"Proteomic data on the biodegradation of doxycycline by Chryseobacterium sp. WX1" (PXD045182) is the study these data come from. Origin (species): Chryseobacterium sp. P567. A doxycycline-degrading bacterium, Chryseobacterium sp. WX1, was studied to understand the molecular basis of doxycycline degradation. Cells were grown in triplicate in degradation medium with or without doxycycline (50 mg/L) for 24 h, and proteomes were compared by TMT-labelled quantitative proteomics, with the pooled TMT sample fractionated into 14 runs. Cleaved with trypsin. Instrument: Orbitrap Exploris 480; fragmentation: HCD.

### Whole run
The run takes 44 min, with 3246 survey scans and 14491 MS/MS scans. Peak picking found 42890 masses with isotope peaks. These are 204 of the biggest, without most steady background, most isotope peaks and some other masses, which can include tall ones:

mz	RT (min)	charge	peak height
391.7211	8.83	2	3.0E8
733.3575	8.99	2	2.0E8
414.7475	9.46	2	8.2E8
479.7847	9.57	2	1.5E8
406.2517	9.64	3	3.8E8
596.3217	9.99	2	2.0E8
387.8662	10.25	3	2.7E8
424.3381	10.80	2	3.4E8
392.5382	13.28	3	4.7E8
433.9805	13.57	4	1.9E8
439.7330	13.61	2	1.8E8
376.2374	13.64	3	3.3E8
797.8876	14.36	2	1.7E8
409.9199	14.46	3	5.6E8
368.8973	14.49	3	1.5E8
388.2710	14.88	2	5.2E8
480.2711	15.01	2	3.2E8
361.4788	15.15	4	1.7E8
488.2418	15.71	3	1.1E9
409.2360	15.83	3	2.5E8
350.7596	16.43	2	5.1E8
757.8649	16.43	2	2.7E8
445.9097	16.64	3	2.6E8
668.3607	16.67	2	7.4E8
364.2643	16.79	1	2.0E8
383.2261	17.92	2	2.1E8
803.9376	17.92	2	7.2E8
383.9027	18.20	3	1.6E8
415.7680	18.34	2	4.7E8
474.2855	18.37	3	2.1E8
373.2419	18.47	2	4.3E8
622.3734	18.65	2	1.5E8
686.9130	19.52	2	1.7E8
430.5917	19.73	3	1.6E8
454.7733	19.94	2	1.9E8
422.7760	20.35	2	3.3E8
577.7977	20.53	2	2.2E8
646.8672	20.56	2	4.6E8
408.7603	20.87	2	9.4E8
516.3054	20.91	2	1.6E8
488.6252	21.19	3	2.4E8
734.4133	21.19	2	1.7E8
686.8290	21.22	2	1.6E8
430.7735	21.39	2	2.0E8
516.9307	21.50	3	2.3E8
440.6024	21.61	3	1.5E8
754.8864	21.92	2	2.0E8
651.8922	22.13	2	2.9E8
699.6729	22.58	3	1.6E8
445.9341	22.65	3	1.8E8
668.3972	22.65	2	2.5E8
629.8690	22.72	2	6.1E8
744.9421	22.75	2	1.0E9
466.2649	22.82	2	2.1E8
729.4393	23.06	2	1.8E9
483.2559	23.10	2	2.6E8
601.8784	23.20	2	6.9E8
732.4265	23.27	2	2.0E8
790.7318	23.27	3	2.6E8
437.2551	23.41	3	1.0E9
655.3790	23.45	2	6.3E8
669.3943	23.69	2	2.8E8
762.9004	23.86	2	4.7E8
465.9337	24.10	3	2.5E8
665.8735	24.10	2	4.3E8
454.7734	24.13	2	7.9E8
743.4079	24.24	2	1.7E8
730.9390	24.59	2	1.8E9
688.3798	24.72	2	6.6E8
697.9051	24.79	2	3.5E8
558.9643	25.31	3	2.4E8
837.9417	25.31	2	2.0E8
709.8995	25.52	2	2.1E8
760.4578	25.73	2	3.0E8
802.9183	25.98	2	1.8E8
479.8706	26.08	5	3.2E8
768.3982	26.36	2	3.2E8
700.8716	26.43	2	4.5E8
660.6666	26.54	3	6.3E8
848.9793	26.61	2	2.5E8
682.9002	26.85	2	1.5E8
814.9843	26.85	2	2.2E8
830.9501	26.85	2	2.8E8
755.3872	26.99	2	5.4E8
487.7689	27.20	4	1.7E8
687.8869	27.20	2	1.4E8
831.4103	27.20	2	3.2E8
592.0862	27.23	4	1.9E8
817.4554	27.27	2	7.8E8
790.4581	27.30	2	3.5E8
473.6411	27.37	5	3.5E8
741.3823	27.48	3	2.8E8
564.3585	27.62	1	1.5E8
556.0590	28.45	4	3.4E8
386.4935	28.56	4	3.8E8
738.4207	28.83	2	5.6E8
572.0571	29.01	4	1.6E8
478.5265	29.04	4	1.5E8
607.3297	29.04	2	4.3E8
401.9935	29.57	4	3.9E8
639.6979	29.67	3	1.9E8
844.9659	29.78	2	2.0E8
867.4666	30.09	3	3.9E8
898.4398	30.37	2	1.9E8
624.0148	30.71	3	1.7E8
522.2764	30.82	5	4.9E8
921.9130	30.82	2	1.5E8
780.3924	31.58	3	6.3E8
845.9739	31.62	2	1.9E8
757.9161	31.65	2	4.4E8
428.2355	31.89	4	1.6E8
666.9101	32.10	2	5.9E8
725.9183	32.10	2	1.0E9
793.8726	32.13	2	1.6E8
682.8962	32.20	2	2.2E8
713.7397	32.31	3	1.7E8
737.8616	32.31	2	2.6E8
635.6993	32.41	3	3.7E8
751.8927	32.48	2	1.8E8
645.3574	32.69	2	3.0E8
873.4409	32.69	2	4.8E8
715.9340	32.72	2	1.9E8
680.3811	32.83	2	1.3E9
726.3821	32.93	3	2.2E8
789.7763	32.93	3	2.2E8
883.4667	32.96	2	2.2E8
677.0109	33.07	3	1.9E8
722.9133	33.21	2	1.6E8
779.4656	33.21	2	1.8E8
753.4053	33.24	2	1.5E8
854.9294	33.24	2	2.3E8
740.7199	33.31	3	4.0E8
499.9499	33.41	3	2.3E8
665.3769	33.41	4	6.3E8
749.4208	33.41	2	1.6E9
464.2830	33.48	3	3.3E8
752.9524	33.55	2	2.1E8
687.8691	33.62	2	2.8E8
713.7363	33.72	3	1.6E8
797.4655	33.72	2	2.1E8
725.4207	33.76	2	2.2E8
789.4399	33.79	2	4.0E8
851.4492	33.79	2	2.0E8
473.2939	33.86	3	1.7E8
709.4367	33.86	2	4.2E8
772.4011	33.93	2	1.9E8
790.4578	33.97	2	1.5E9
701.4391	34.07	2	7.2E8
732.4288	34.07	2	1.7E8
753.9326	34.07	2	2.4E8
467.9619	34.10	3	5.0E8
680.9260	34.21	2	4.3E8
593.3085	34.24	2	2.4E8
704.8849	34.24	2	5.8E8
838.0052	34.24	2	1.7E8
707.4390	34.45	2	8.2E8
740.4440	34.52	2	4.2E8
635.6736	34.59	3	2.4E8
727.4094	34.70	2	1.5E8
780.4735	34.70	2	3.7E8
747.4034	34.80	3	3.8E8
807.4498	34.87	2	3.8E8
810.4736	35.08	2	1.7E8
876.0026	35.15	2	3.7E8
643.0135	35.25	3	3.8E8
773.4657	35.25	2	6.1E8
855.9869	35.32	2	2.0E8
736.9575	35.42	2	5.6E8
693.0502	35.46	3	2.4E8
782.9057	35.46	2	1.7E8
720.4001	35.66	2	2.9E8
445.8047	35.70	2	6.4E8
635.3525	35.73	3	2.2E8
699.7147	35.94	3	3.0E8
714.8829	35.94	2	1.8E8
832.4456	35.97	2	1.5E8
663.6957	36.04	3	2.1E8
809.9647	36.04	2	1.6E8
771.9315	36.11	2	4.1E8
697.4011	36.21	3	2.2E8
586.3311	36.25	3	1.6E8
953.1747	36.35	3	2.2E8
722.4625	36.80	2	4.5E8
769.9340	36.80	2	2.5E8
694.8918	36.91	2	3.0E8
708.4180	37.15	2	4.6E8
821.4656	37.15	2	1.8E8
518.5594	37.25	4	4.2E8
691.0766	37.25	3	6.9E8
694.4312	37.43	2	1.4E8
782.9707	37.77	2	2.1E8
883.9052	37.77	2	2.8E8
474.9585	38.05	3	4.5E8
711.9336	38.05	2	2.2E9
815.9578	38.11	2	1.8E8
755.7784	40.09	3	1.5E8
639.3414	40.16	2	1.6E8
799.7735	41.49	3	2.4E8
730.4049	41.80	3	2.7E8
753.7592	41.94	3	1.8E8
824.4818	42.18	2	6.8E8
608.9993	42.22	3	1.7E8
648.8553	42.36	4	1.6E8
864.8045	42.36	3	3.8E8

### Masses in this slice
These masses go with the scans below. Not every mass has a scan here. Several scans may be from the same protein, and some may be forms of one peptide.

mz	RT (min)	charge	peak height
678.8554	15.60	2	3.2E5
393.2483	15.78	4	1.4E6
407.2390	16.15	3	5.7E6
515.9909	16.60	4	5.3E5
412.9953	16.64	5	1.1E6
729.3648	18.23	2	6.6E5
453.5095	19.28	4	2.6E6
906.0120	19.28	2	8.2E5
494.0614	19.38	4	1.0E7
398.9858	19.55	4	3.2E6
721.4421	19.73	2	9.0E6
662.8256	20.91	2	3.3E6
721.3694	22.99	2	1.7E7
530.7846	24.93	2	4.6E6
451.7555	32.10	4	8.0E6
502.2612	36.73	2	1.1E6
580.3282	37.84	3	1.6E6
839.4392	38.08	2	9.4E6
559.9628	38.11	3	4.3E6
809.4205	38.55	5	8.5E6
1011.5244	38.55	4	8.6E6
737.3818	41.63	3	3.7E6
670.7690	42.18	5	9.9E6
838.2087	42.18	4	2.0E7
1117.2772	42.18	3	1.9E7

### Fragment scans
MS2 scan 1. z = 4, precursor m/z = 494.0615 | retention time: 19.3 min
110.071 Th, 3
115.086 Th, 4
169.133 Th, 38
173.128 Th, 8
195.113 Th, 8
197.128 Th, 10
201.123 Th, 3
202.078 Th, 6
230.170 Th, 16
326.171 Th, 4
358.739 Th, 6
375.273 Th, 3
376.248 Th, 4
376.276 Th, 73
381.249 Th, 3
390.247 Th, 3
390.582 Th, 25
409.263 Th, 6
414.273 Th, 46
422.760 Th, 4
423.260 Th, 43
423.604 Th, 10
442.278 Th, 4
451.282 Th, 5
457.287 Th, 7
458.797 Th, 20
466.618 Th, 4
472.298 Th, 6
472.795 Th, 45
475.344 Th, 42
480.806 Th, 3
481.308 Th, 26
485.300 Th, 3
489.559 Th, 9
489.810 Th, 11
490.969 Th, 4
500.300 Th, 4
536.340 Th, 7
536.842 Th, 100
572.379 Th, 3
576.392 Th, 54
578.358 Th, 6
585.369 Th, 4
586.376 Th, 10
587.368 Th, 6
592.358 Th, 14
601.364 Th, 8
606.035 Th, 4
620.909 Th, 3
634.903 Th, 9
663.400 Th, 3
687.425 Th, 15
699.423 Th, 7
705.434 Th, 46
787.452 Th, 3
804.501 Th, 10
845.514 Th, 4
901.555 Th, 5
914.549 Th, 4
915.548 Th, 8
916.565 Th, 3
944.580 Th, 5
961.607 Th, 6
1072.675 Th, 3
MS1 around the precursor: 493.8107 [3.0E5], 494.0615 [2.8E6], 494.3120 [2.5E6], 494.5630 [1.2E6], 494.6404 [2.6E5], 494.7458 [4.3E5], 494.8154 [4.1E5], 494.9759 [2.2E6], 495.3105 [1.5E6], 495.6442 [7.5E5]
Peptide call: [TMT6plex]-KEEVK[TMT6plex]PVETVK[TMT6plex]
Assignment confidence: 85%
Protein: Translation initiation factor IF-2 (infB, A0A411DR33, Chryseobacterium indologenes)
Explained peaks: 169.133 internal PV-CO | 173.128 internal TV-CO | 197.128 internal PV | 201.123 internal TV | 230.170 intact tag | 326.171 internal PVE | 376.276 y1 | 390.582 b6(3+) | 423.604 b7(3+) | 442.278 y6-H2O(2+) | 451.282 y6(2+) | 466.618 b8(3+) | 475.344 y2 | 489.559 p-H2O(4+) | 489.810 p-NH3(4+) | 500.300 b9(3+) | 536.842 b5(2+) | 576.392 y3 | 585.369 b6(2+) | 586.376 internal EVK[TMT6plex] | 620.909 y7-H2O(2+) | 634.903 b7(2+) | 687.425 y4-H2O | 699.423 b8(2+) | 705.434 y4 | 804.501 y5 | 901.555 y6 | 1072.675 b5

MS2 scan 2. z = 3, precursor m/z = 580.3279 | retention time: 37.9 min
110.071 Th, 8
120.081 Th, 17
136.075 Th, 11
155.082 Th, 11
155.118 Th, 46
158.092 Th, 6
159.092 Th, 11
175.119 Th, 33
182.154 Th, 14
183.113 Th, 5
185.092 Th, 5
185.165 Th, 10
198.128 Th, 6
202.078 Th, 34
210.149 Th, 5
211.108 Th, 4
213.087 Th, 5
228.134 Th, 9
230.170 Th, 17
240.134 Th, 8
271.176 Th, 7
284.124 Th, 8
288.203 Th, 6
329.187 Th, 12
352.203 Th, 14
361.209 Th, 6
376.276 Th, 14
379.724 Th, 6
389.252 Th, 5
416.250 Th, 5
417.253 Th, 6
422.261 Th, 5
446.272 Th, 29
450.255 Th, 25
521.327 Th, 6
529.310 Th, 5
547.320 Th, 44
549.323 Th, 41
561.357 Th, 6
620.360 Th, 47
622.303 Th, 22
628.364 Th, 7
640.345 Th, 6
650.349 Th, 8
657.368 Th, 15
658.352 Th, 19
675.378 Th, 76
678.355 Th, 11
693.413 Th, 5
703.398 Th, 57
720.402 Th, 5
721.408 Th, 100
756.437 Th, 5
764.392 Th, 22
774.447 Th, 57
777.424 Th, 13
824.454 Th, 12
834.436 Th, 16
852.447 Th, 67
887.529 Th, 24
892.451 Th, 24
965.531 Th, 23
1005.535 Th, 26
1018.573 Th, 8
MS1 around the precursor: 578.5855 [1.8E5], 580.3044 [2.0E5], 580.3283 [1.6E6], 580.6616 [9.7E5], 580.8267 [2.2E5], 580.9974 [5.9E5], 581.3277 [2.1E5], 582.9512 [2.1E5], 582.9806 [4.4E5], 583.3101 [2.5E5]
Peptide call: [TMT6plex]-GYVATMLVQTGTLR
Assignment confidence: 99%
Protein: Translation initiation factor IF-2 (infB, A0A411DR33, Chryseobacterium indologenes)
Explained peaks: 136.075 Imm-Y | 158.092 y1-NH3 | 175.119 y1 | 228.134 internal VQ | 230.170 intact tag | 271.176 y2-NH3 | 288.203 y2 | 329.187 y6-H2O(2+) | 389.252 y3 | 422.261 a2 | 446.272 y4 | 450.255 b2 | 521.327 a3 | 529.310 y5-H2O | 547.320 y5 | 549.323 b3 | 620.360 b4 | 657.368 y6-H2O | 658.352 y6-NH3 | 675.378 y6 | 693.413 a5 | 703.398 b5-H2O | 721.408 b5 | 756.437 y7-H2O | 774.447 y7 | 824.454 a6 | 834.436 b6-H2O | 852.447 b6 | 887.529 y8 | 965.531 b7 | 1018.573 y9

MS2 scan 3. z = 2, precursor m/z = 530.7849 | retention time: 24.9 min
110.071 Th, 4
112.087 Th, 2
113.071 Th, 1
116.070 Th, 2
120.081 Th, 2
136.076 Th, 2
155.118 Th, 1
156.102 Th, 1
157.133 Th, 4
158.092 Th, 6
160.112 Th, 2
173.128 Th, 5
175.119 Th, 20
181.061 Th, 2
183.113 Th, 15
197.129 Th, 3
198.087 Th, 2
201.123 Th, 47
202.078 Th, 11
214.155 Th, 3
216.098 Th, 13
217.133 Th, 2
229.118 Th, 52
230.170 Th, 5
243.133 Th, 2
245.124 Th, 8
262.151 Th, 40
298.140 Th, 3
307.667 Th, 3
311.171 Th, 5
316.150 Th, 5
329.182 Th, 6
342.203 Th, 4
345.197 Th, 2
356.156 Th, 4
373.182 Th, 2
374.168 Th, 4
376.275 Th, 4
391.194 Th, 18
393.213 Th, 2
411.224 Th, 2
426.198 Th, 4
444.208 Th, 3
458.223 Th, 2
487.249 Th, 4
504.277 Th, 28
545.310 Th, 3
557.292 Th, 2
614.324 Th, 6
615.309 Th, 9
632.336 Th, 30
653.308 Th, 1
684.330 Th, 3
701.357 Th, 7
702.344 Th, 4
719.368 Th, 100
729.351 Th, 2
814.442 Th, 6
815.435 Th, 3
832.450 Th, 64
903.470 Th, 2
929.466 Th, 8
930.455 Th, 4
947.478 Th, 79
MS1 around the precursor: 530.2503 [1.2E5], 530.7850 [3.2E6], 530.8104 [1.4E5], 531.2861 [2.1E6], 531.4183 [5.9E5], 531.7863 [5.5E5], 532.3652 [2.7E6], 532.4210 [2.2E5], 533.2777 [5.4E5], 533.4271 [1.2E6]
Peptide call: IDLSQIESR
Assignment confidence: 99%
Protein: Translation initiation factor IF-2 (infB, A0A411DR33, Chryseobacterium indologenes)
Explained peaks: 112.087 Imm-R-NH3 | 158.092 y1-NH3 | 175.119 y1 | 198.087 internal SQ-H2O | 201.123 a2 | 216.098 internal SQ | 229.118 b2 | 243.133 internal IE | 245.124 y2-NH3 | 262.151 y2 | 298.140 internal DLS-H2O | 307.667 y5-H2O(2+) | 311.171 internal LSQ-H2O | 316.150 internal DLS | 329.182 internal LSQ | 342.203 b3 | 373.182 y3-H2O | 374.168 y3-NH3 | 391.194 y3 | 411.224 b4-H2O | 444.208 internal DLSQ | 458.223 internal SQIE | 487.249 y4-NH3 | 504.277 y4 | 557.292 b5 | 614.324 y5-H2O | 615.309 y5-NH3 | 632.336 y5 | 701.357 y6-H2O | 702.344 y6-NH3 | 719.368 y6 | 814.442 y7-H2O | 832.450 y7 | 929.466 y8-H2O | 930.455 y8-NH3 | 947.478 y8

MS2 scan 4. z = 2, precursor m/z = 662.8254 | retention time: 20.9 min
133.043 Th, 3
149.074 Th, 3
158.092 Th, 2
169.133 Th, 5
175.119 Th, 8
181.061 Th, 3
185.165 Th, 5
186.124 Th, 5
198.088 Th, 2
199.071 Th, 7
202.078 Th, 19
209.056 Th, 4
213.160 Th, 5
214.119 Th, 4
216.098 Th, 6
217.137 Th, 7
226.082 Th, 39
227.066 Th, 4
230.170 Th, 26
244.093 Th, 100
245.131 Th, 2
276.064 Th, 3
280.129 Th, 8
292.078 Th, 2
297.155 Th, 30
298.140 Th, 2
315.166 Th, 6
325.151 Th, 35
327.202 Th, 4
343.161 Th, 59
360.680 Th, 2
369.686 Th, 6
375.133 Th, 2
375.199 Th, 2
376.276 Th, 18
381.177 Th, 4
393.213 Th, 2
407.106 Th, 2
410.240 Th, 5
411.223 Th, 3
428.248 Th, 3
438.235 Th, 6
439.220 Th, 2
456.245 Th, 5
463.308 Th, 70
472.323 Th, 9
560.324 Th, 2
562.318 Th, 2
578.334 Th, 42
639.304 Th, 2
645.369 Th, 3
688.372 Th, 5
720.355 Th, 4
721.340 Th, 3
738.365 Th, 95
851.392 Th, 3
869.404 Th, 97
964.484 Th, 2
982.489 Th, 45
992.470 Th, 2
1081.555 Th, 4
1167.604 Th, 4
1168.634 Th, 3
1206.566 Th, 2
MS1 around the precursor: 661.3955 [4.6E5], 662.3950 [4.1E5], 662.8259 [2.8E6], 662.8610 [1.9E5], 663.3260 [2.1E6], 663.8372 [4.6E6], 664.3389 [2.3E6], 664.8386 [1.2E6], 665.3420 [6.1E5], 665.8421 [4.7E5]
Peptide call: ENVLMC[Carbamidomethyl]DSK[TMT6plex]
Assignment confidence: 99%
Protein: NADP-dependent malic enzyme (EU348_20275, A0A411DSP2, Chryseobacterium indologenes)
Explained peaks: 133.043 Imm-C(cam) | 185.165 internal VL-CO | 186.124 internal NV-CO | 213.160 internal VL | 214.119 internal NV | 216.098 a2 | 217.137 internal LM-CO | 226.082 b2-H2O | 227.066 b2-NH3 | 230.170 intact tag | 244.093 b2 | 245.131 internal LM | 276.064 internal C[Carbamidomethyl]D | 292.078 internal MC[Carbamidomethyl] | 315.166 a3 | 325.151 b3-H2O | 327.202 internal NVL | 343.161 b3 | 360.680 y4-H2O(2+) | 369.686 y4(2+) | 376.276 y1 | 407.106 internal MC[Carbamidomethyl]D | 428.248 a4 | 438.235 b4-H2O | 439.220 b4-NH3 | 456.245 b4 | 463.308 y2 | 560.324 y3-H2O | 578.334 y3 | 720.355 y4-H2O | 721.340 y4-NH3 | 738.365 y4 | 851.392 y5-H2O | 869.404 y5 | 964.484 y6-H2O | 982.489 y6 | 1081.555 y7

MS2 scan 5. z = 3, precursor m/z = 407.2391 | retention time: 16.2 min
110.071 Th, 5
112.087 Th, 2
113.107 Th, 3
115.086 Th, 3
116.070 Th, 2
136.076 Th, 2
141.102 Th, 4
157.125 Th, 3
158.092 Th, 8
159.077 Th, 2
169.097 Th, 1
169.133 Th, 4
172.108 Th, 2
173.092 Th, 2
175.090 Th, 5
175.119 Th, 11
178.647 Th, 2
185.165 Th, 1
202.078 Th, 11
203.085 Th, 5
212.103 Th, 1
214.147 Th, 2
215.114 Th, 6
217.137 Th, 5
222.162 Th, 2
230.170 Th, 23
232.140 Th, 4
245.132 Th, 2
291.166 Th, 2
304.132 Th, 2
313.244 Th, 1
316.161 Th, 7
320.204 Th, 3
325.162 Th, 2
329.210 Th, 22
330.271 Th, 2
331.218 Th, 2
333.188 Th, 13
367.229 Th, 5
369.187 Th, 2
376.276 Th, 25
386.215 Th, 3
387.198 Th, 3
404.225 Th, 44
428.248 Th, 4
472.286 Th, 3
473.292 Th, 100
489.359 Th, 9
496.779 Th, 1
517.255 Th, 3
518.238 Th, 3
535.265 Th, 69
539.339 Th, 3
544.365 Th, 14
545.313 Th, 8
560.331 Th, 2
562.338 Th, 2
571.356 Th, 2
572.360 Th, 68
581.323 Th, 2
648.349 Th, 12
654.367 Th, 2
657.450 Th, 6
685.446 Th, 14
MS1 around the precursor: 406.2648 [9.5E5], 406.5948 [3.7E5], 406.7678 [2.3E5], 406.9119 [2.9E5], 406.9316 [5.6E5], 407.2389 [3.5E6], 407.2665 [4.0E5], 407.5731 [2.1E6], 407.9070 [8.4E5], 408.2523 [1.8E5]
Peptide call: K[TMT6plex]DVIMATGR
Assignment confidence: 95%
Protein: NADP-dependent malic enzyme (EU348_20275, A0A411DSP2, Chryseobacterium indologenes)
Explained peaks: 112.087 Imm-R-NH3 | 158.092 y1-NH3 | 159.077 internal TG | 173.092 internal AT | 175.090 internal MA-CO | 175.119 y1 | 203.085 internal MA | 215.114 y2-NH3 | 217.137 internal IM-CO | 230.170 intact tag | 232.140 y2 | 245.132 internal IM | 304.132 internal MAT | 316.161 y3-NH3 | 330.271 a1 | 333.188 y3 | 386.215 y4-H2O | 387.198 y4-NH3 | 404.225 y4 | 473.292 b2 | 517.255 y5-H2O | 518.238 y5-NH3 | 535.265 y5 | 544.365 a3 | 572.360 b3 | 648.349 y6 | 657.450 a4 | 685.446 b4

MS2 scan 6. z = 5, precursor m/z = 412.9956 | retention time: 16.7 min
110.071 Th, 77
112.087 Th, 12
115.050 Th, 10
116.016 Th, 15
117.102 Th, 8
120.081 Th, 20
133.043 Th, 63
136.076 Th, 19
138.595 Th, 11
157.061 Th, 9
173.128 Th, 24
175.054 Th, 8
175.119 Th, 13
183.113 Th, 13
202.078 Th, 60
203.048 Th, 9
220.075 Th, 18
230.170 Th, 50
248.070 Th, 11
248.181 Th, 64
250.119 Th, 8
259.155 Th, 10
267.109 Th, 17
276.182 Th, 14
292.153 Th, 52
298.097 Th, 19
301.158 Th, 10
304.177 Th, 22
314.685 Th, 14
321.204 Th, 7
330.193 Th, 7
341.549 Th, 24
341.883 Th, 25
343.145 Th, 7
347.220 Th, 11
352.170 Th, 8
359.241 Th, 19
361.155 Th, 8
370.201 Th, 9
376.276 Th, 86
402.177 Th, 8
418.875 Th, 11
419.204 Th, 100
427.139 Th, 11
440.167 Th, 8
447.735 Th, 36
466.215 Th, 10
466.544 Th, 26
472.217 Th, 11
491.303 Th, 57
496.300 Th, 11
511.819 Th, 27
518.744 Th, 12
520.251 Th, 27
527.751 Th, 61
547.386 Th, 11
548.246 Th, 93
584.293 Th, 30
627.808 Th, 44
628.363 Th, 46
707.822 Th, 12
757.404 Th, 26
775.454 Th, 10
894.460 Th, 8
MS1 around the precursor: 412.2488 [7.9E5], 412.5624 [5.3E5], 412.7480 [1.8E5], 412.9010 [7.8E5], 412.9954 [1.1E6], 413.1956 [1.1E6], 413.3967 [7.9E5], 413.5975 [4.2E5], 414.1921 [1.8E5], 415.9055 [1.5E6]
Peptide call: RFDEVC[Carbamidomethyl]SLC[Carbamidomethyl]HEHDK[TMT6plex]
Assignment confidence: 99%
Protein: Proline dehydrogenase (EU348_02660, A0A411DIB4, Chryseobacterium indologenes)
Explained peaks: 110.071 Imm-H | 112.087 Imm-R-NH3 | 120.081 Imm-F | 133.043 Imm-C(cam) | 220.075 internal C[Carbamidomethyl]S-CO | 230.170 intact tag | 248.070 internal C[Carbamidomethyl]S | 267.109 internal HE | 276.182 a2 | 298.097 internal C[Carbamidomethyl]H | 304.177 b2 | 314.685 y3(2+) | 343.145 internal C[Carbamidomethyl]SL-H2O | 352.170 y6(3+) | 361.155 internal C[Carbamidomethyl]SL | 370.201 y4-H2O(2+) | 376.276 y1 | 402.177 b3-NH3 | 418.875 y8(3+) | 419.204 b3 | 427.139 internal C[Carbamidomethyl]HE | 447.735 y5(2+) | 472.217 y9(3+) | 491.303 y2 | 518.744 y6-H2O(2+) | 520.251 a4 | 527.751 y6(2+) | 548.246 b4 | 584.293 y7(2+) | 627.808 y8(2+) | 628.363 y3 | 707.822 y9(2+) | 757.404 y4 | 894.460 y5

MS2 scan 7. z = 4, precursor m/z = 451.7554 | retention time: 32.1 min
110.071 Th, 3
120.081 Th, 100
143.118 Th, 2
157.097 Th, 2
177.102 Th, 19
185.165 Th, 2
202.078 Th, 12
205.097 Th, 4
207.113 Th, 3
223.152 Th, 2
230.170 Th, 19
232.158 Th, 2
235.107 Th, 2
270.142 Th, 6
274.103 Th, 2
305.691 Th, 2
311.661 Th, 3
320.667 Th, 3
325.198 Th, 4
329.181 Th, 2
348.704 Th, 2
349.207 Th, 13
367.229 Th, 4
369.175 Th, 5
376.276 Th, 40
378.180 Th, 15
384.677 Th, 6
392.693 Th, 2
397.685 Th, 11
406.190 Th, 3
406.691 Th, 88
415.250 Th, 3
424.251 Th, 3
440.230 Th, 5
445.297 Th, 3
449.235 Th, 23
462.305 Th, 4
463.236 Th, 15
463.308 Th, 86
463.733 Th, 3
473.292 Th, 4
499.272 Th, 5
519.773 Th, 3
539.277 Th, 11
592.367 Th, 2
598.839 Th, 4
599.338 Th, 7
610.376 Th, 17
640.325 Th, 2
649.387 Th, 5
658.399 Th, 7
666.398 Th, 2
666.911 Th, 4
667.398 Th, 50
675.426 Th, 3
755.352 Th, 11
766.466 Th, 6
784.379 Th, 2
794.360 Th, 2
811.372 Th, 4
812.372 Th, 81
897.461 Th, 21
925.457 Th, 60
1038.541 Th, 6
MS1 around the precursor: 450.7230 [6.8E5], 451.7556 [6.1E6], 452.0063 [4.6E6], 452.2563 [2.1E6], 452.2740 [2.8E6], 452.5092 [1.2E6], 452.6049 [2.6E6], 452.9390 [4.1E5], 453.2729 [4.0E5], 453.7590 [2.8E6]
Peptide call: [TMT6plex]-HGDTDGLIVGFSK[TMT6plex]
Assignment confidence: 99%
Protein: NADP-dependent malic enzyme (EU348_20275, A0A411DSP2, Chryseobacterium indologenes)
Explained peaks: 110.071 Imm-H | 120.081 Imm-F | 157.097 internal VG | 177.102 internal GF-CO | 205.097 internal GF | 207.113 internal FS-CO | 223.152 y2-H2O(2+) | 230.170 intact tag | 232.158 y2(2+) | 235.107 internal FS | 270.142 b3(2+) | 274.103 internal GDT | 305.691 y3(2+) | 311.661 b4-H2O(2+) | 320.667 b4(2+) | 325.198 y4-H2O(2+) | 367.229 b1 | 369.175 b5-H2O(2+) | 376.276 y1 | 378.180 b5(2+) | 397.685 b6-H2O(2+) | 406.691 b6(2+) | 424.251 b2 | 445.297 y2-H2O | 463.236 b7(2+) | 463.308 y2 | 519.773 b8(2+) | 539.277 b3 | 592.367 y3-H2O | 610.376 y3 | 640.325 b4 | 649.387 y4-H2O | 667.398 y4 | 755.352 b5 | 766.466 y5 | 784.379 a6 | 794.360 b6-H2O | 812.372 b6 | 897.461 a7 | 925.457 b7 | 1038.541 b8

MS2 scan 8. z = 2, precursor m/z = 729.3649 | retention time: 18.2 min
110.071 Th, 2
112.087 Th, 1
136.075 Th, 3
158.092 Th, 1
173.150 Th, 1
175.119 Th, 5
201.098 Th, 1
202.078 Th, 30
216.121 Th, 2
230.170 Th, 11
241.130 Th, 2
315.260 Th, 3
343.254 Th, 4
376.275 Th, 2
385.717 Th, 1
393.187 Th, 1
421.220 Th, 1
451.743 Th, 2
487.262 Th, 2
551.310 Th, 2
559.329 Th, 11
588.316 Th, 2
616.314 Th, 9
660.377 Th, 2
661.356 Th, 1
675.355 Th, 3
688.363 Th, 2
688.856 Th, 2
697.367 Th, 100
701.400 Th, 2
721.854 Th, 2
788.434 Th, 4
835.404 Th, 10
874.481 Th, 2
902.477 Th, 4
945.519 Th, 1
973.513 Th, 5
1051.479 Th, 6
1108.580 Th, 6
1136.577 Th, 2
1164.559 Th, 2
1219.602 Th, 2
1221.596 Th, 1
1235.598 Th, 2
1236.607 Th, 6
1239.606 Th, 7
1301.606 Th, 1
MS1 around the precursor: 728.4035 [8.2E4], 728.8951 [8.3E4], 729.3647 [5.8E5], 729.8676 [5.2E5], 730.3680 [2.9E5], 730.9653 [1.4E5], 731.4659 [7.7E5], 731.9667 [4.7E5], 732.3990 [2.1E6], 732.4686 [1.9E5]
Peptide call: [TMT6plex]-LTDTQNAYM[Oxidation]R
Assignment confidence: 99%
Protein: GNAT family N-acetyltransferase (EG352_00190, A0AAD0YS47, Chryseobacterium indologenes)
Explained peaks: 112.087 Imm-R-NH3 | 136.075 Imm-Y | 158.092 y1-NH3 | 175.119 y1 | 230.170 intact tag | 315.260 a1 | 343.254 b1 | 421.220 y3-CH4SO | 559.329 b3 | 660.377 b4 | 697.367 p-CH4SO(2+) | 788.434 b5 | 835.404 y7-CH4SO | 874.481 a6 | 902.477 b6 | 945.519 a7 | 973.513 b7 | 1051.479 y9-CH4SO | 1108.580 a8 | 1136.577 b8

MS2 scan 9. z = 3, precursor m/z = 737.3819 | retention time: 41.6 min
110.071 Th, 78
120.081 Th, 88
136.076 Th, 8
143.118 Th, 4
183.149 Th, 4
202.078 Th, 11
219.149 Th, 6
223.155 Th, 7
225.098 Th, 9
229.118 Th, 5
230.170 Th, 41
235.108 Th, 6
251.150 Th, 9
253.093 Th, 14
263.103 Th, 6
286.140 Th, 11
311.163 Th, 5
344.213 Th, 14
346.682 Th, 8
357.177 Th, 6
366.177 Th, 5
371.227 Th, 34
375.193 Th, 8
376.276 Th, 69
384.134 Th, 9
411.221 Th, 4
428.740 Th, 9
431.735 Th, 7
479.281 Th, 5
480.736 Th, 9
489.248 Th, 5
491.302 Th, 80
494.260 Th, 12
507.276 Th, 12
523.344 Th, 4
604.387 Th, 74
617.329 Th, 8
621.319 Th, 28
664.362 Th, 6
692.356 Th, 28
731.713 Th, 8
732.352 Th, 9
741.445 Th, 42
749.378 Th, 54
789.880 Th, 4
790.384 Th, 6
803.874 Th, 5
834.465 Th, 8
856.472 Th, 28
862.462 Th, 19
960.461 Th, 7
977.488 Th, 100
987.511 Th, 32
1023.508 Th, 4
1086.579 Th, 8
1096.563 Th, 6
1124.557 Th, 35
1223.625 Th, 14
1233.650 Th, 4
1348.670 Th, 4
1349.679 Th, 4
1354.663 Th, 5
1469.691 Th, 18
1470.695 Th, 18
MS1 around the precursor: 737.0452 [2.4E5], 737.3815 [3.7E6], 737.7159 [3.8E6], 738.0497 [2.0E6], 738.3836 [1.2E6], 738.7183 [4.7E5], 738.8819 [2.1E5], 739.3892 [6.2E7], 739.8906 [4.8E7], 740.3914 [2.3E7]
Peptide call: [TMT6plex]-NYNAGIDFVMDHLDK[TMT6plex]
Assignment confidence: 99%
Protein: Proline dehydrogenase (EU348_02660, A0A411DIB4, Chryseobacterium indologenes)
Explained peaks: 110.071 Imm-H | 120.081 Imm-F | 136.076 Imm-Y | 223.155 internal HL-CO | 225.098 internal DH-CO | 229.118 internal ID | 230.170 intact tag | 235.108 internal DF-CO | 251.150 internal HL | 253.093 internal DH | 263.103 internal DF | 286.140 internal GID | 344.213 b1 | 357.177 internal AGID | 366.177 internal DHL | 371.227 y4(2+) | 376.276 y1 | 384.134 internal MDH | 428.740 y5(2+) | 479.281 a2 | 491.302 y2 | 494.260 y6(2+) | 507.276 b2 | 604.387 y3 | 617.329 y8(2+) | 621.319 b3 | 664.362 a4 | 692.356 b4 | 731.713 p-NH3(3+) | 732.352 b5-NH3 | 741.445 y4 | 749.378 b5 | 803.874 b12(2+) | 834.465 a6 | 856.472 y5 | 862.462 b6 | 960.461 b7-NH3 | 977.488 b7 | 987.511 y6 | 1086.579 y7 | 1096.563 a8 | 1124.557 b8 | 1223.625 b9 | 1233.650 y8 | 1348.670 y9 | 1349.679 y9 13C | 1354.663 b10 | 1469.691 b11 | 1470.695 b11 13C

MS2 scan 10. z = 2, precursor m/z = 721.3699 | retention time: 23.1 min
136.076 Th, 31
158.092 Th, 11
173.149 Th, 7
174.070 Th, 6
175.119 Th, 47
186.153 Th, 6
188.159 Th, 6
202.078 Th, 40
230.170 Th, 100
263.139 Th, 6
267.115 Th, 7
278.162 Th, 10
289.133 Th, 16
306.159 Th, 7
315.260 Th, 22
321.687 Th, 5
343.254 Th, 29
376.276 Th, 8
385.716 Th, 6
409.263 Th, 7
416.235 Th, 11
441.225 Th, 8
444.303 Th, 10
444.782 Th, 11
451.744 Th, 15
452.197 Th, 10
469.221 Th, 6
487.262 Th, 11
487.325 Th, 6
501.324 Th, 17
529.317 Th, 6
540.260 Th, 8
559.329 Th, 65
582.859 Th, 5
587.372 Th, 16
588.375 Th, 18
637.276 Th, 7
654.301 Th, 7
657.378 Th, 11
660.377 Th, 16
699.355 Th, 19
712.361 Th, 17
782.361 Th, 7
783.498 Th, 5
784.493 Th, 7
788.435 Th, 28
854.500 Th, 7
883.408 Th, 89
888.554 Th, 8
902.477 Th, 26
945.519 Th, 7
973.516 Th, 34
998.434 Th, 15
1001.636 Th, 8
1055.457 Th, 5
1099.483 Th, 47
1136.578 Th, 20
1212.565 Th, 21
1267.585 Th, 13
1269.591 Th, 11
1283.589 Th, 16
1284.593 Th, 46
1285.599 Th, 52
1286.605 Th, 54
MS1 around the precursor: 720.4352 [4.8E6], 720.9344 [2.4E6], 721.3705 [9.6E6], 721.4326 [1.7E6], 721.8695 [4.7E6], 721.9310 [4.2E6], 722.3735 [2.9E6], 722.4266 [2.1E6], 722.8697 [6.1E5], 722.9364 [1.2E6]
Compared with scan 8, this peptide measures about 15.99 Da lighter. Recurring here: that scan's b1, b3, b4, b5, b6, b7, b8 and y1.
Peptide call: [TMT6plex]-LTDTQNAYMR
Assignment confidence: 99%
Protein: GNAT family N-acetyltransferase (EG352_00190, A0AAD0YS47, Chryseobacterium indologenes)
Explained peaks: 136.076 Imm-Y | 158.092 y1-NH3 | 175.119 y1 | 230.170 intact tag | 289.133 y2-NH3 | 306.159 y2 | 315.260 a1 | 343.254 b1 | 444.303 b2 | 452.197 y3-NH3 | 469.221 y3 | 540.260 y4 | 559.329 b3 | 637.276 y5-NH3 | 654.301 y5 | 660.377 b4 | 712.361 p-H2O(2+) | 782.361 y6 | 788.435 b5 | 883.408 y7 | 902.477 b6 | 945.519 a7 | 973.516 b7 | 998.434 y8 | 1099.483 y9 | 1136.578 b8

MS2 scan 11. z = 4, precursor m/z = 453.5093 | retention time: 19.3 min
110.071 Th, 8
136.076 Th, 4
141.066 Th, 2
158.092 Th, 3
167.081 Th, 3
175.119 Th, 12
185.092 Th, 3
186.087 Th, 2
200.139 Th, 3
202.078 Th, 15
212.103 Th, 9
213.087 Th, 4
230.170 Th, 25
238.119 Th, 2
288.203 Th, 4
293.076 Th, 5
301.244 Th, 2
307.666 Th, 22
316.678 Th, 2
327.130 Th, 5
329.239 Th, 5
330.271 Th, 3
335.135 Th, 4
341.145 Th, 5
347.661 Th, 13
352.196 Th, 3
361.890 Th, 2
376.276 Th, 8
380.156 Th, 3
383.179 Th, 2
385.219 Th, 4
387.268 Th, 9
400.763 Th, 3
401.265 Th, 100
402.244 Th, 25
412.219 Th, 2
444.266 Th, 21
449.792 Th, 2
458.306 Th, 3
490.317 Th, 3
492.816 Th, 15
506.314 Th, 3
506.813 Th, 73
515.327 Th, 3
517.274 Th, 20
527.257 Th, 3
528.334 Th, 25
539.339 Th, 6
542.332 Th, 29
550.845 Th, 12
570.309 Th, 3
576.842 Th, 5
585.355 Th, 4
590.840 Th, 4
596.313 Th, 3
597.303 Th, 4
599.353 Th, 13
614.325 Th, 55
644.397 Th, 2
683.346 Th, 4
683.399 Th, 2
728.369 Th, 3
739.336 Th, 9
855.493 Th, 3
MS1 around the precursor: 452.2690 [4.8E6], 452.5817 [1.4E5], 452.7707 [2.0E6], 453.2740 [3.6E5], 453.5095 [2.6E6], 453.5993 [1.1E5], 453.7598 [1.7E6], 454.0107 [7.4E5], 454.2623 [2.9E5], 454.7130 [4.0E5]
Peptide call: [TMT6plex]-VDK[TMT6plex]PNANPDNIR
Assignment confidence: 99%
Protein: Translation initiation factor IF-2 (infB, A0A411DR33, Chryseobacterium indologenes)
Explained peaks: 158.092 y1-NH3 | 175.119 y1 | 185.092 internal PD-CO | 186.087 internal NA | 212.103 internal PN | 213.087 internal PD | 230.170 intact tag | 288.203 y2 | 301.244 a1 | 307.666 y5(2+) | 327.130 internal NPD | 329.239 b1 | 385.219 y3-NH3 | 401.265 b3(2+) | 402.244 y3 | 444.266 b2 | 449.792 b4(2+) | 506.813 b5(2+) | 517.274 y4 | 542.332 b6(2+) | 590.840 b7-NH3(2+) | 596.313 y5-H2O | 597.303 y5-NH3 | 599.353 b7(2+) | 614.325 y5 | 728.369 y6

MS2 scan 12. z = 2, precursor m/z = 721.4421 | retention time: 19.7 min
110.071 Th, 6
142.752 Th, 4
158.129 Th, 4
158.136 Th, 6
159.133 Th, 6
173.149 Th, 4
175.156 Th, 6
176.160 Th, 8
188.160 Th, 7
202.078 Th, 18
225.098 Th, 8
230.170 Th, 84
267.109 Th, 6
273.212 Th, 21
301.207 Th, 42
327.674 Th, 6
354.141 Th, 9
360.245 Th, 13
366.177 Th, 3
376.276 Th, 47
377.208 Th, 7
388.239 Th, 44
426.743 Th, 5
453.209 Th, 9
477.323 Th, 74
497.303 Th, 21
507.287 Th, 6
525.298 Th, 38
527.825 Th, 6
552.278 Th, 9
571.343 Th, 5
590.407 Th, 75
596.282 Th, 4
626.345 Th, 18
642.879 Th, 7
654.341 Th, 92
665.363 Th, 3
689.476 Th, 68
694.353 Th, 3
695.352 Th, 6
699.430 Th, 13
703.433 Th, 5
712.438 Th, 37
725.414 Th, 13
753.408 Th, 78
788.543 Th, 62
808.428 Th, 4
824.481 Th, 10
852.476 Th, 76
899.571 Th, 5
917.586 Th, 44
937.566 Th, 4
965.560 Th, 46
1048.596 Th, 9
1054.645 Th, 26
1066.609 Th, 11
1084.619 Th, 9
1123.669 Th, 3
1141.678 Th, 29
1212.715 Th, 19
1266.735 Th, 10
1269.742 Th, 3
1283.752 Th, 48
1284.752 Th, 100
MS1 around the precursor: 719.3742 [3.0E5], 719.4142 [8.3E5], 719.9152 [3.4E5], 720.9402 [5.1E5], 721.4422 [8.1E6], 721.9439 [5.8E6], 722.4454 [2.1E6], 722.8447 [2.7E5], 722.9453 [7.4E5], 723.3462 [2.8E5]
Peptide call: [TMT6plex]-ASHEVVITK[TMT6plex]
Assignment confidence: 99%
Protein: Translation initiation factor IF-2 (infB, A0A411DR33, Chryseobacterium indologenes)
Explained peaks: 110.071 Imm-H | 225.098 internal SH | 230.170 intact tag | 267.109 internal HE | 273.212 a1 | 301.207 b1 | 327.674 b4(2+) | 354.141 internal SHE | 360.245 a2 | 366.177 internal HEV | 376.276 y1 | 377.208 b5(2+) | 388.239 b2 | 426.743 b6(2+) | 453.209 internal SHEV | 477.323 y2 | 497.303 a3 | 507.287 b3-H2O | 525.298 b3 | 527.825 y7(2+) | 571.343 y8(2+) | 590.407 y3 | 626.345 a4 | 654.341 b4 | 689.476 y4 | 712.438 p-H2O(2+) | 725.414 a5 | 753.408 b5 | 788.543 y5 | 824.481 a6 | 852.476 b6 | 899.571 y6-H2O | 917.586 y6 | 937.566 a7 | 965.560 b7 | 1048.596 b8-H2O | 1054.645 y7 | 1066.609 b8 | 1123.669 y8-H2O | 1141.678 y8

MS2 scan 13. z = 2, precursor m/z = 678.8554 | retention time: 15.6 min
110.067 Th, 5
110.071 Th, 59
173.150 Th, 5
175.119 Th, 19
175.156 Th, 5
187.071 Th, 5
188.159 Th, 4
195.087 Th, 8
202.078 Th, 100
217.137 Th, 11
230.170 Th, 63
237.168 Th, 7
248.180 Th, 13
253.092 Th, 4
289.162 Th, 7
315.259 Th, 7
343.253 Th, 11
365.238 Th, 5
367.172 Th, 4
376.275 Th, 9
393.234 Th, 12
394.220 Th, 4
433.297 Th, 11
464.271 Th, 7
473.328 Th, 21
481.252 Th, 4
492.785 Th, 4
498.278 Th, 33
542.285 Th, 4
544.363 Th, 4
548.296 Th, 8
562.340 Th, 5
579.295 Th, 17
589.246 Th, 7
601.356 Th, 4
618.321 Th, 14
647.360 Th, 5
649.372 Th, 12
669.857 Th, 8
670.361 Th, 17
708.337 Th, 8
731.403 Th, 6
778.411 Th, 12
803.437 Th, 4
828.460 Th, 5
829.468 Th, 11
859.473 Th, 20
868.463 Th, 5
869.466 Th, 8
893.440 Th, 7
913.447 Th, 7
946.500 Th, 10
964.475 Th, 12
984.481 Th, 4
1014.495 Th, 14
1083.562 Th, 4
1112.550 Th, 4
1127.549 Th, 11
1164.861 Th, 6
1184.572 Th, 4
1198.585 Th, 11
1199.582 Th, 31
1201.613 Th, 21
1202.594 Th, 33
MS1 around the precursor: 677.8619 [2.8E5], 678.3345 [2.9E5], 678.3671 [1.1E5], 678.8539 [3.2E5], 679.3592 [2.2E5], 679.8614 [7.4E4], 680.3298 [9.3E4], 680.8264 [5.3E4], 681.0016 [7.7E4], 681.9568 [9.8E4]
Peptide call: [TMT6plex]-YADESEGK[TMT6plex]
Assignment confidence: 99%
Protein: Translation initiation factor IF-2 (infB, A0A411DR33, Chryseobacterium indologenes)
Explained peaks: 230.170 intact tag | 365.238 a1 | 376.275 y1 | 393.234 b1 | 433.297 y2 | 464.271 b2 | 562.340 y3 | 579.295 b3 | 649.372 y4 | 669.857 p-H2O(2+) | 708.337 b4 | 778.411 y5 | 893.440 y6 | 964.475 y7

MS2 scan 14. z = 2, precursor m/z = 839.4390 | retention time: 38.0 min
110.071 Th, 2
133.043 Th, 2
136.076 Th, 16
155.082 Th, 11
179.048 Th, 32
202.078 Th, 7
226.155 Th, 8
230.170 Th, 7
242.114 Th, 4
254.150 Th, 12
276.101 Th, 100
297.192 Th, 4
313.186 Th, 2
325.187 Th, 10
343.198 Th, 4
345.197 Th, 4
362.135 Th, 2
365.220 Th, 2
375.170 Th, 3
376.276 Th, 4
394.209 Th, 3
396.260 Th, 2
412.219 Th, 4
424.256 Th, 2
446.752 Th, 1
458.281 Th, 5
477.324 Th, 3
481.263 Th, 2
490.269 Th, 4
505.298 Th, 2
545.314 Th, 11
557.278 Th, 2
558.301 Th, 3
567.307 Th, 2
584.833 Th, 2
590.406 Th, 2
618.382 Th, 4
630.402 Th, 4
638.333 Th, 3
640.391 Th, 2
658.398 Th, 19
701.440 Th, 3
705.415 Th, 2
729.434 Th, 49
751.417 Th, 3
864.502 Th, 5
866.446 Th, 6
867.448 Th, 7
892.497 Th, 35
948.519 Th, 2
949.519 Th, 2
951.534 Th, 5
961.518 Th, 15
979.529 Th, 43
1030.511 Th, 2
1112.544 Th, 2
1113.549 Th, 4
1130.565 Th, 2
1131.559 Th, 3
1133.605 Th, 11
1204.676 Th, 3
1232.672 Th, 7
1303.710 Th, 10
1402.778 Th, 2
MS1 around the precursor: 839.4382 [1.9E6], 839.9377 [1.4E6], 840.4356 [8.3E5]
Peptide call: [TMT6plex]-DLSLAYSPGVAVPC[Carbamidomethyl]
Assignment confidence: 99%
Protein: NADP-dependent malic enzyme (EU348_20275, A0A411DSP2, Chryseobacterium indologenes)
Explained peaks: 133.043 Imm-C(cam) | 136.076 Imm-Y | 155.082 internal PG | 179.048 y1 | 230.170 intact tag | 242.114 internal SPG | 254.150 internal PGV | 276.101 y2 | 325.187 internal PGVA | 345.197 b1 | 375.170 y3 | 424.256 internal PGVAV | 458.281 b2 | 545.314 b3 | 630.402 a4 | 640.391 b4-H2O | 658.398 b4 | 701.440 a5 | 729.434 b5 | 864.502 a6 | 892.497 b6 | 951.534 a7 | 961.518 b7-H2O | 979.529 b7 | 1133.605 b9 | 1204.676 a10 | 1232.672 b10 | 1303.710 b11 | 1402.778 b12

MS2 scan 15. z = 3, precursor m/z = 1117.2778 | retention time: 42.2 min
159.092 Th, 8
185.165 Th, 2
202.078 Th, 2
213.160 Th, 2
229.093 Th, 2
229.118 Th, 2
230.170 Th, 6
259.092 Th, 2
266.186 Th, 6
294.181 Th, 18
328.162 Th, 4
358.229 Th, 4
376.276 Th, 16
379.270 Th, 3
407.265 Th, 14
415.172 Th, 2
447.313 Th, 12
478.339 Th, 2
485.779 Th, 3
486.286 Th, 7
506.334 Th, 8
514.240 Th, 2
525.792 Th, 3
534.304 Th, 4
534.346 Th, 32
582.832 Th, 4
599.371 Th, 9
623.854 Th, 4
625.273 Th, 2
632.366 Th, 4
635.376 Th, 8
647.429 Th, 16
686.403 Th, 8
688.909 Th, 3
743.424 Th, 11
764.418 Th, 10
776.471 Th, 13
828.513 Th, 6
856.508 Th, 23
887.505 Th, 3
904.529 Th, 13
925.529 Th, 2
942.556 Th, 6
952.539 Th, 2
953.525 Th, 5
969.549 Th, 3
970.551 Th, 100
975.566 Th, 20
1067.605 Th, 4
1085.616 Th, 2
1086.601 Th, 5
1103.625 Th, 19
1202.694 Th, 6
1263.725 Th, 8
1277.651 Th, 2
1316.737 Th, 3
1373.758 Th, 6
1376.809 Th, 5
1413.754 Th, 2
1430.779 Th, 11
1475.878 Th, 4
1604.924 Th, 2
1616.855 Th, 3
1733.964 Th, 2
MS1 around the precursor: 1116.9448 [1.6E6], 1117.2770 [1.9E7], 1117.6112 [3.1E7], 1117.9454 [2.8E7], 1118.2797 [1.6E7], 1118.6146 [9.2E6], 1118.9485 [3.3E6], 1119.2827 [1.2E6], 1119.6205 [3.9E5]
Peptide call: [TMT6plex]-QQLSGLNPPVLVEEWGGNVQAQEISAK[TMT6plex]
Assignment confidence: 99%
Protein: Translation initiation factor IF-2 (infB, A0A411DR33, Chryseobacterium indologenes)
Explained peaks: 159.092 Imm-W | 185.165 internal VL-CO | 213.160 internal VL | 229.093 internal GGN | 229.118 internal VE | 230.170 intact tag | 259.092 internal EE | 294.181 internal PPV | 328.162 internal QAQ | 358.229 b1 | 376.276 y1 | 407.265 internal PPVL | 415.172 internal WGGN | 447.313 y2 | 486.286 b2 | 506.334 internal PPVLV | 534.346 y3 | 599.371 b3 | 635.376 internal PPVLVE | 647.429 y4 | 686.403 b4 | 743.424 b5 | 776.471 y5 | 828.513 a6 | 856.508 b6 | 887.505 y6-NH3 | 904.529 y6 | 942.556 a7 | 952.539 b7-H2O | 953.525 b7-NH3 | 970.551 b7 | 975.566 y7 | 1067.605 b8 | 1085.616 y8-H2O | 1086.601 y8-NH3 | 1103.625 y8 | 1202.694 y9 | 1263.725 b10 | 1316.737 y10 | 1373.758 y11 | 1376.809 b11 | 1413.754 y12-NH3 | 1430.779 y12 | 1475.878 b12 | 1604.924 b13 | 1616.855 y13 | 1733.964 b14

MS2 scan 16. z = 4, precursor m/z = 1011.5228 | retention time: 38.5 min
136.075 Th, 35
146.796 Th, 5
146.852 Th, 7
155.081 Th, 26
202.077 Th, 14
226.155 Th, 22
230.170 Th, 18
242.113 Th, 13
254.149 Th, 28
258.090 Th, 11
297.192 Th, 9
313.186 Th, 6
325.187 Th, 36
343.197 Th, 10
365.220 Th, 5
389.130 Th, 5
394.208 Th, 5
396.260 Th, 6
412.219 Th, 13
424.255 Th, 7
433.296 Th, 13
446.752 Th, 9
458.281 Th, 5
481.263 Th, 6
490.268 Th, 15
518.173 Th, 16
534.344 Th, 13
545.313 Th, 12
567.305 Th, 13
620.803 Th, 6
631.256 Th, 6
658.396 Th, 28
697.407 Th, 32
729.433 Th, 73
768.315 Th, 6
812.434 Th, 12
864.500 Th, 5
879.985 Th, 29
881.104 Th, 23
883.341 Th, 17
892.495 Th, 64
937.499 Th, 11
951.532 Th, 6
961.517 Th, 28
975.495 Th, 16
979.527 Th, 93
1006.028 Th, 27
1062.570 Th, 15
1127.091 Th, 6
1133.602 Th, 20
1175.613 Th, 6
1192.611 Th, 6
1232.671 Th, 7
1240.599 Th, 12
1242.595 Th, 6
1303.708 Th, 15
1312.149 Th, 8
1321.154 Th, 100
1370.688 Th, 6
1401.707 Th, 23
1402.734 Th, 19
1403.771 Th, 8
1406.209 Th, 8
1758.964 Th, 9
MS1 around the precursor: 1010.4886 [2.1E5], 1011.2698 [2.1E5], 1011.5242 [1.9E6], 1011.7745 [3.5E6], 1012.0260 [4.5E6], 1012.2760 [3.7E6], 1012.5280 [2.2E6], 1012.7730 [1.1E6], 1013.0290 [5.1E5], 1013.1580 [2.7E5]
Relative to scan 14, this peptide measures about 2365.20 Da heavier. Shared peaks include scan 14's b3, b4, b5, b6, b7, b9, b10 and b11.
Peptide call: [TMT6plex]-DLSLAYSPGVAVPC[Carbamidomethyl]MEIHDK[TMT6plex]PETVYDYTGK[TMT6plex]
Assignment confidence: 99%
Protein: NADP-dependent malic enzyme (EU348_20275, A0A411DSP2, Chryseobacterium indologenes)
Explained peaks: 136.075 Imm-Y | 155.081 internal PG | 230.170 intact tag | 242.113 internal SPG | 254.149 internal PGV | 258.090 internal PC[Carbamidomethyl] | 325.187 internal PGVA | 389.130 internal PC[Carbamidomethyl]M | 424.255 internal PGVAV | 433.296 y2 | 458.281 b2 | 518.173 internal PC[Carbamidomethyl]ME | 534.344 y3 | 545.313 b3 | 631.256 internal PC[Carbamidomethyl]MEI | 658.396 b4 | 697.407 y4 | 729.433 b5 | 768.315 internal PC[Carbamidomethyl]MEIH | 812.434 y5 | 864.500 a6 | 879.985 y11(2+) | 881.104 y18(3+) | 892.495 b6 | 937.499 y12(2+) | 951.532 a7 | 961.517 b7-H2O | 975.495 y6 | 979.527 b7 | 1006.028 y13(2+) | 1062.570 y14(2+) | 1127.091 y15(2+) | 1133.602 b9 | 1175.613 y8 | 1192.611 y16(2+) | 1232.671 b10 | 1303.708 b11 | 1312.149 y18-H2O(2+) | 1321.154 y18(2+) | 1370.688 y19(2+) | 1401.707 y10 | 1406.209 y20(2+) | 1758.964 y11

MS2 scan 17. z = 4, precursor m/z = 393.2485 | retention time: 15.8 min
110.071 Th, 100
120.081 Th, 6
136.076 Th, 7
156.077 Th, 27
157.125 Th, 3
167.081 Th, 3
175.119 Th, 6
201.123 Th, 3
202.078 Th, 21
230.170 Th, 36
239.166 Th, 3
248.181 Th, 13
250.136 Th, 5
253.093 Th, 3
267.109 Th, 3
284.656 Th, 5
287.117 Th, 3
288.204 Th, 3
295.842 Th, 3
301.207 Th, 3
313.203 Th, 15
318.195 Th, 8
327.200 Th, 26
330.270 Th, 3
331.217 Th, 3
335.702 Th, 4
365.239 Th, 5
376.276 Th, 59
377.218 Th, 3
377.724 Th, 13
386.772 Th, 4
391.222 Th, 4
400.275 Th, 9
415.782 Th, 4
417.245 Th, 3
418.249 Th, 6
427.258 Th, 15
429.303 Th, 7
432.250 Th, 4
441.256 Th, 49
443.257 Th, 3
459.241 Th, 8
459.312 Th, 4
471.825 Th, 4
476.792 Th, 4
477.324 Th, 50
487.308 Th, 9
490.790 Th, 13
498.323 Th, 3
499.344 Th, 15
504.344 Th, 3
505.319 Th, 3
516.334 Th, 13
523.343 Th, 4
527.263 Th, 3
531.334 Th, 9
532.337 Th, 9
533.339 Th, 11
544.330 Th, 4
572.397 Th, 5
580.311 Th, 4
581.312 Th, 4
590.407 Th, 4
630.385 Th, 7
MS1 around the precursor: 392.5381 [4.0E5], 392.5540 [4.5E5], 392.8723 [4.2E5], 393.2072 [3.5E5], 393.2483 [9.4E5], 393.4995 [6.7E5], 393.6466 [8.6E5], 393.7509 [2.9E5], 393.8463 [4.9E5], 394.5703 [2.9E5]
Compared with scan 12, this peptide measures about 128.10 Da heavier. Shared peaks include scan 12's y1, y2 and y3. Moved by the same mass, divided by the ion's charge: that scan's b1 to 429.303 (b2 here), b2 to 516.334 (b3 here), b5(2+) to 441.256 (b6(2+) here), b6(2+) to 490.790 (b7(2+) here).
Peptide call: K[TMT6plex]ASHEVVITK[TMT6plex]
Assignment confidence: 65%
Could also be: [TMT6plex]-KASHEVVITK[TMT6plex] - 30%
Protein: Translation initiation factor IF-2 (infB, A0A411DR33, Chryseobacterium indologenes)
Explained peaks (top candidate): 110.071 Imm-H | 230.170 intact tag | 239.166 y2(2+) | 267.109 internal HE | 318.195 b4-H2O(2+) | 327.200 b4(2+) | 330.270 a1 | 376.276 y1 | 429.303 b2 | 432.250 b6-H2O(2+) | 441.256 b6(2+) | 459.312 y2-H2O | 477.324 y2 | 490.790 b7(2+) | 498.323 b3-H2O | 516.334 b3 | 572.397 y3-H2O | 590.407 y3

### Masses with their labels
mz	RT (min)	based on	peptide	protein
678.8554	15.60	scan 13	[TMT6plex]-YADESEGK[TMT6plex]	infB
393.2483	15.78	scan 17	K[TMT6plex]ASHEVVITK[TMT6plex] (site uncertain)	infB
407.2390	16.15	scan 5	K[TMT6plex]DVIMATGR	NADP-dependent malic enzyme (A0A411DSP2)
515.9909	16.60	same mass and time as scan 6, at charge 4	RFDEVC[Carbamidomethyl]SLC[Carbamidomethyl]HEHDK[TMT6plex]	Proline dehydrogenase (A0A411DIB4)
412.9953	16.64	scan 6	RFDEVC[Carbamidomethyl]SLC[Carbamidomethyl]HEHDK[TMT6plex]	Proline dehydrogenase (A0A411DIB4)
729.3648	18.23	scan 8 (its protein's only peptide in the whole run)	[TMT6plex]-LTDTQNAYM[Oxidation]R	GNAT family N-acetyltransferase (A0AAD0YS47) (rests on one peptide)
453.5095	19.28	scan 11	[TMT6plex]-VDK[TMT6plex]PNANPDNIR	infB
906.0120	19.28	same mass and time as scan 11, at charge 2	[TMT6plex]-VDK[TMT6plex]PNANPDNIR	infB
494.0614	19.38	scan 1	[TMT6plex]-KEEVK[TMT6plex]PVETVK[TMT6plex]	infB
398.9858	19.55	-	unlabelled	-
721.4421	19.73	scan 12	[TMT6plex]-ASHEVVITK[TMT6plex]	infB
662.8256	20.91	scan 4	ENVLMC[Carbamidomethyl]DSK[TMT6plex]	NADP-dependent malic enzyme (A0A411DSP2)
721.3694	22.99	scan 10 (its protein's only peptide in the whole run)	[TMT6plex]-LTDTQNAYMR	GNAT family N-acetyltransferase (A0AAD0YS47) (rests on one peptide)
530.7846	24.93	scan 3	IDLSQIESR	infB
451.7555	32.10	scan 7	[TMT6plex]-HGDTDGLIVGFSK[TMT6plex]	NADP-dependent malic enzyme (A0A411DSP2)
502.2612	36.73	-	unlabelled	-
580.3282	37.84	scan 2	[TMT6plex]-GYVATMLVQTGTLR	infB
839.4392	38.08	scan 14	[TMT6plex]-DLSLAYSPGVAVPC[Carbamidomethyl]	NADP-dependent malic enzyme (A0A411DSP2)
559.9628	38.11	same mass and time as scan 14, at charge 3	[TMT6plex]-DLSLAYSPGVAVPC[Carbamidomethyl]	NADP-dependent malic enzyme (A0A411DSP2)
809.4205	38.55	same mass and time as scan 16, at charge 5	[TMT6plex]-DLSLAYSPGVAVPC[Carbamidomethyl]MEIHDK[TMT6plex]PETVYDYTGK[TMT6plex]	NADP-dependent malic enzyme (A0A411DSP2)
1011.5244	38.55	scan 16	[TMT6plex]-DLSLAYSPGVAVPC[Carbamidomethyl]MEIHDK[TMT6plex]PETVYDYTGK[TMT6plex]	NADP-dependent malic enzyme (A0A411DSP2)
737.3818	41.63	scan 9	[TMT6plex]-NYNAGIDFVMDHLDK[TMT6plex]	Proline dehydrogenase (A0A411DIB4)
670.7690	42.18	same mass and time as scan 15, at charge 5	[TMT6plex]-QQLSGLNPPVLVEEWGGNVQAQEISAK[TMT6plex]	infB
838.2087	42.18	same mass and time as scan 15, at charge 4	[TMT6plex]-QQLSGLNPPVLVEEWGGNVQAQEISAK[TMT6plex]	infB
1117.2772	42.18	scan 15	[TMT6plex]-QQLSGLNPPVLVEEWGGNVQAQEISAK[TMT6plex]	infB

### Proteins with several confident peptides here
- Scans 1, 2, 3, 11, 12, 13, 15 and 17: 8 peptides of Translation initiation factor IF-2 (infB, A0A411DR33, Chryseobacterium indologenes). These scans cover residues 59-68, 157-165, 180-190, 597-635, 678-691 and 743-750 of its 989 residues.
- Scans 4, 5, 7, 14 and 16: 5 peptides of NADP-dependent malic enzyme (EU348_20275, A0A411DSP2, Chryseobacterium indologenes). These scans cover residues 41-70, 221-229, 308-316 and 549-561 of its 761 residues.
- Scans 6 and 9: 2 peptides of Proline dehydrogenase (EU348_02660, A0A411DIB4, Chryseobacterium indologenes). These scans cover residues 162-175 and 273-287 of its 388 residues.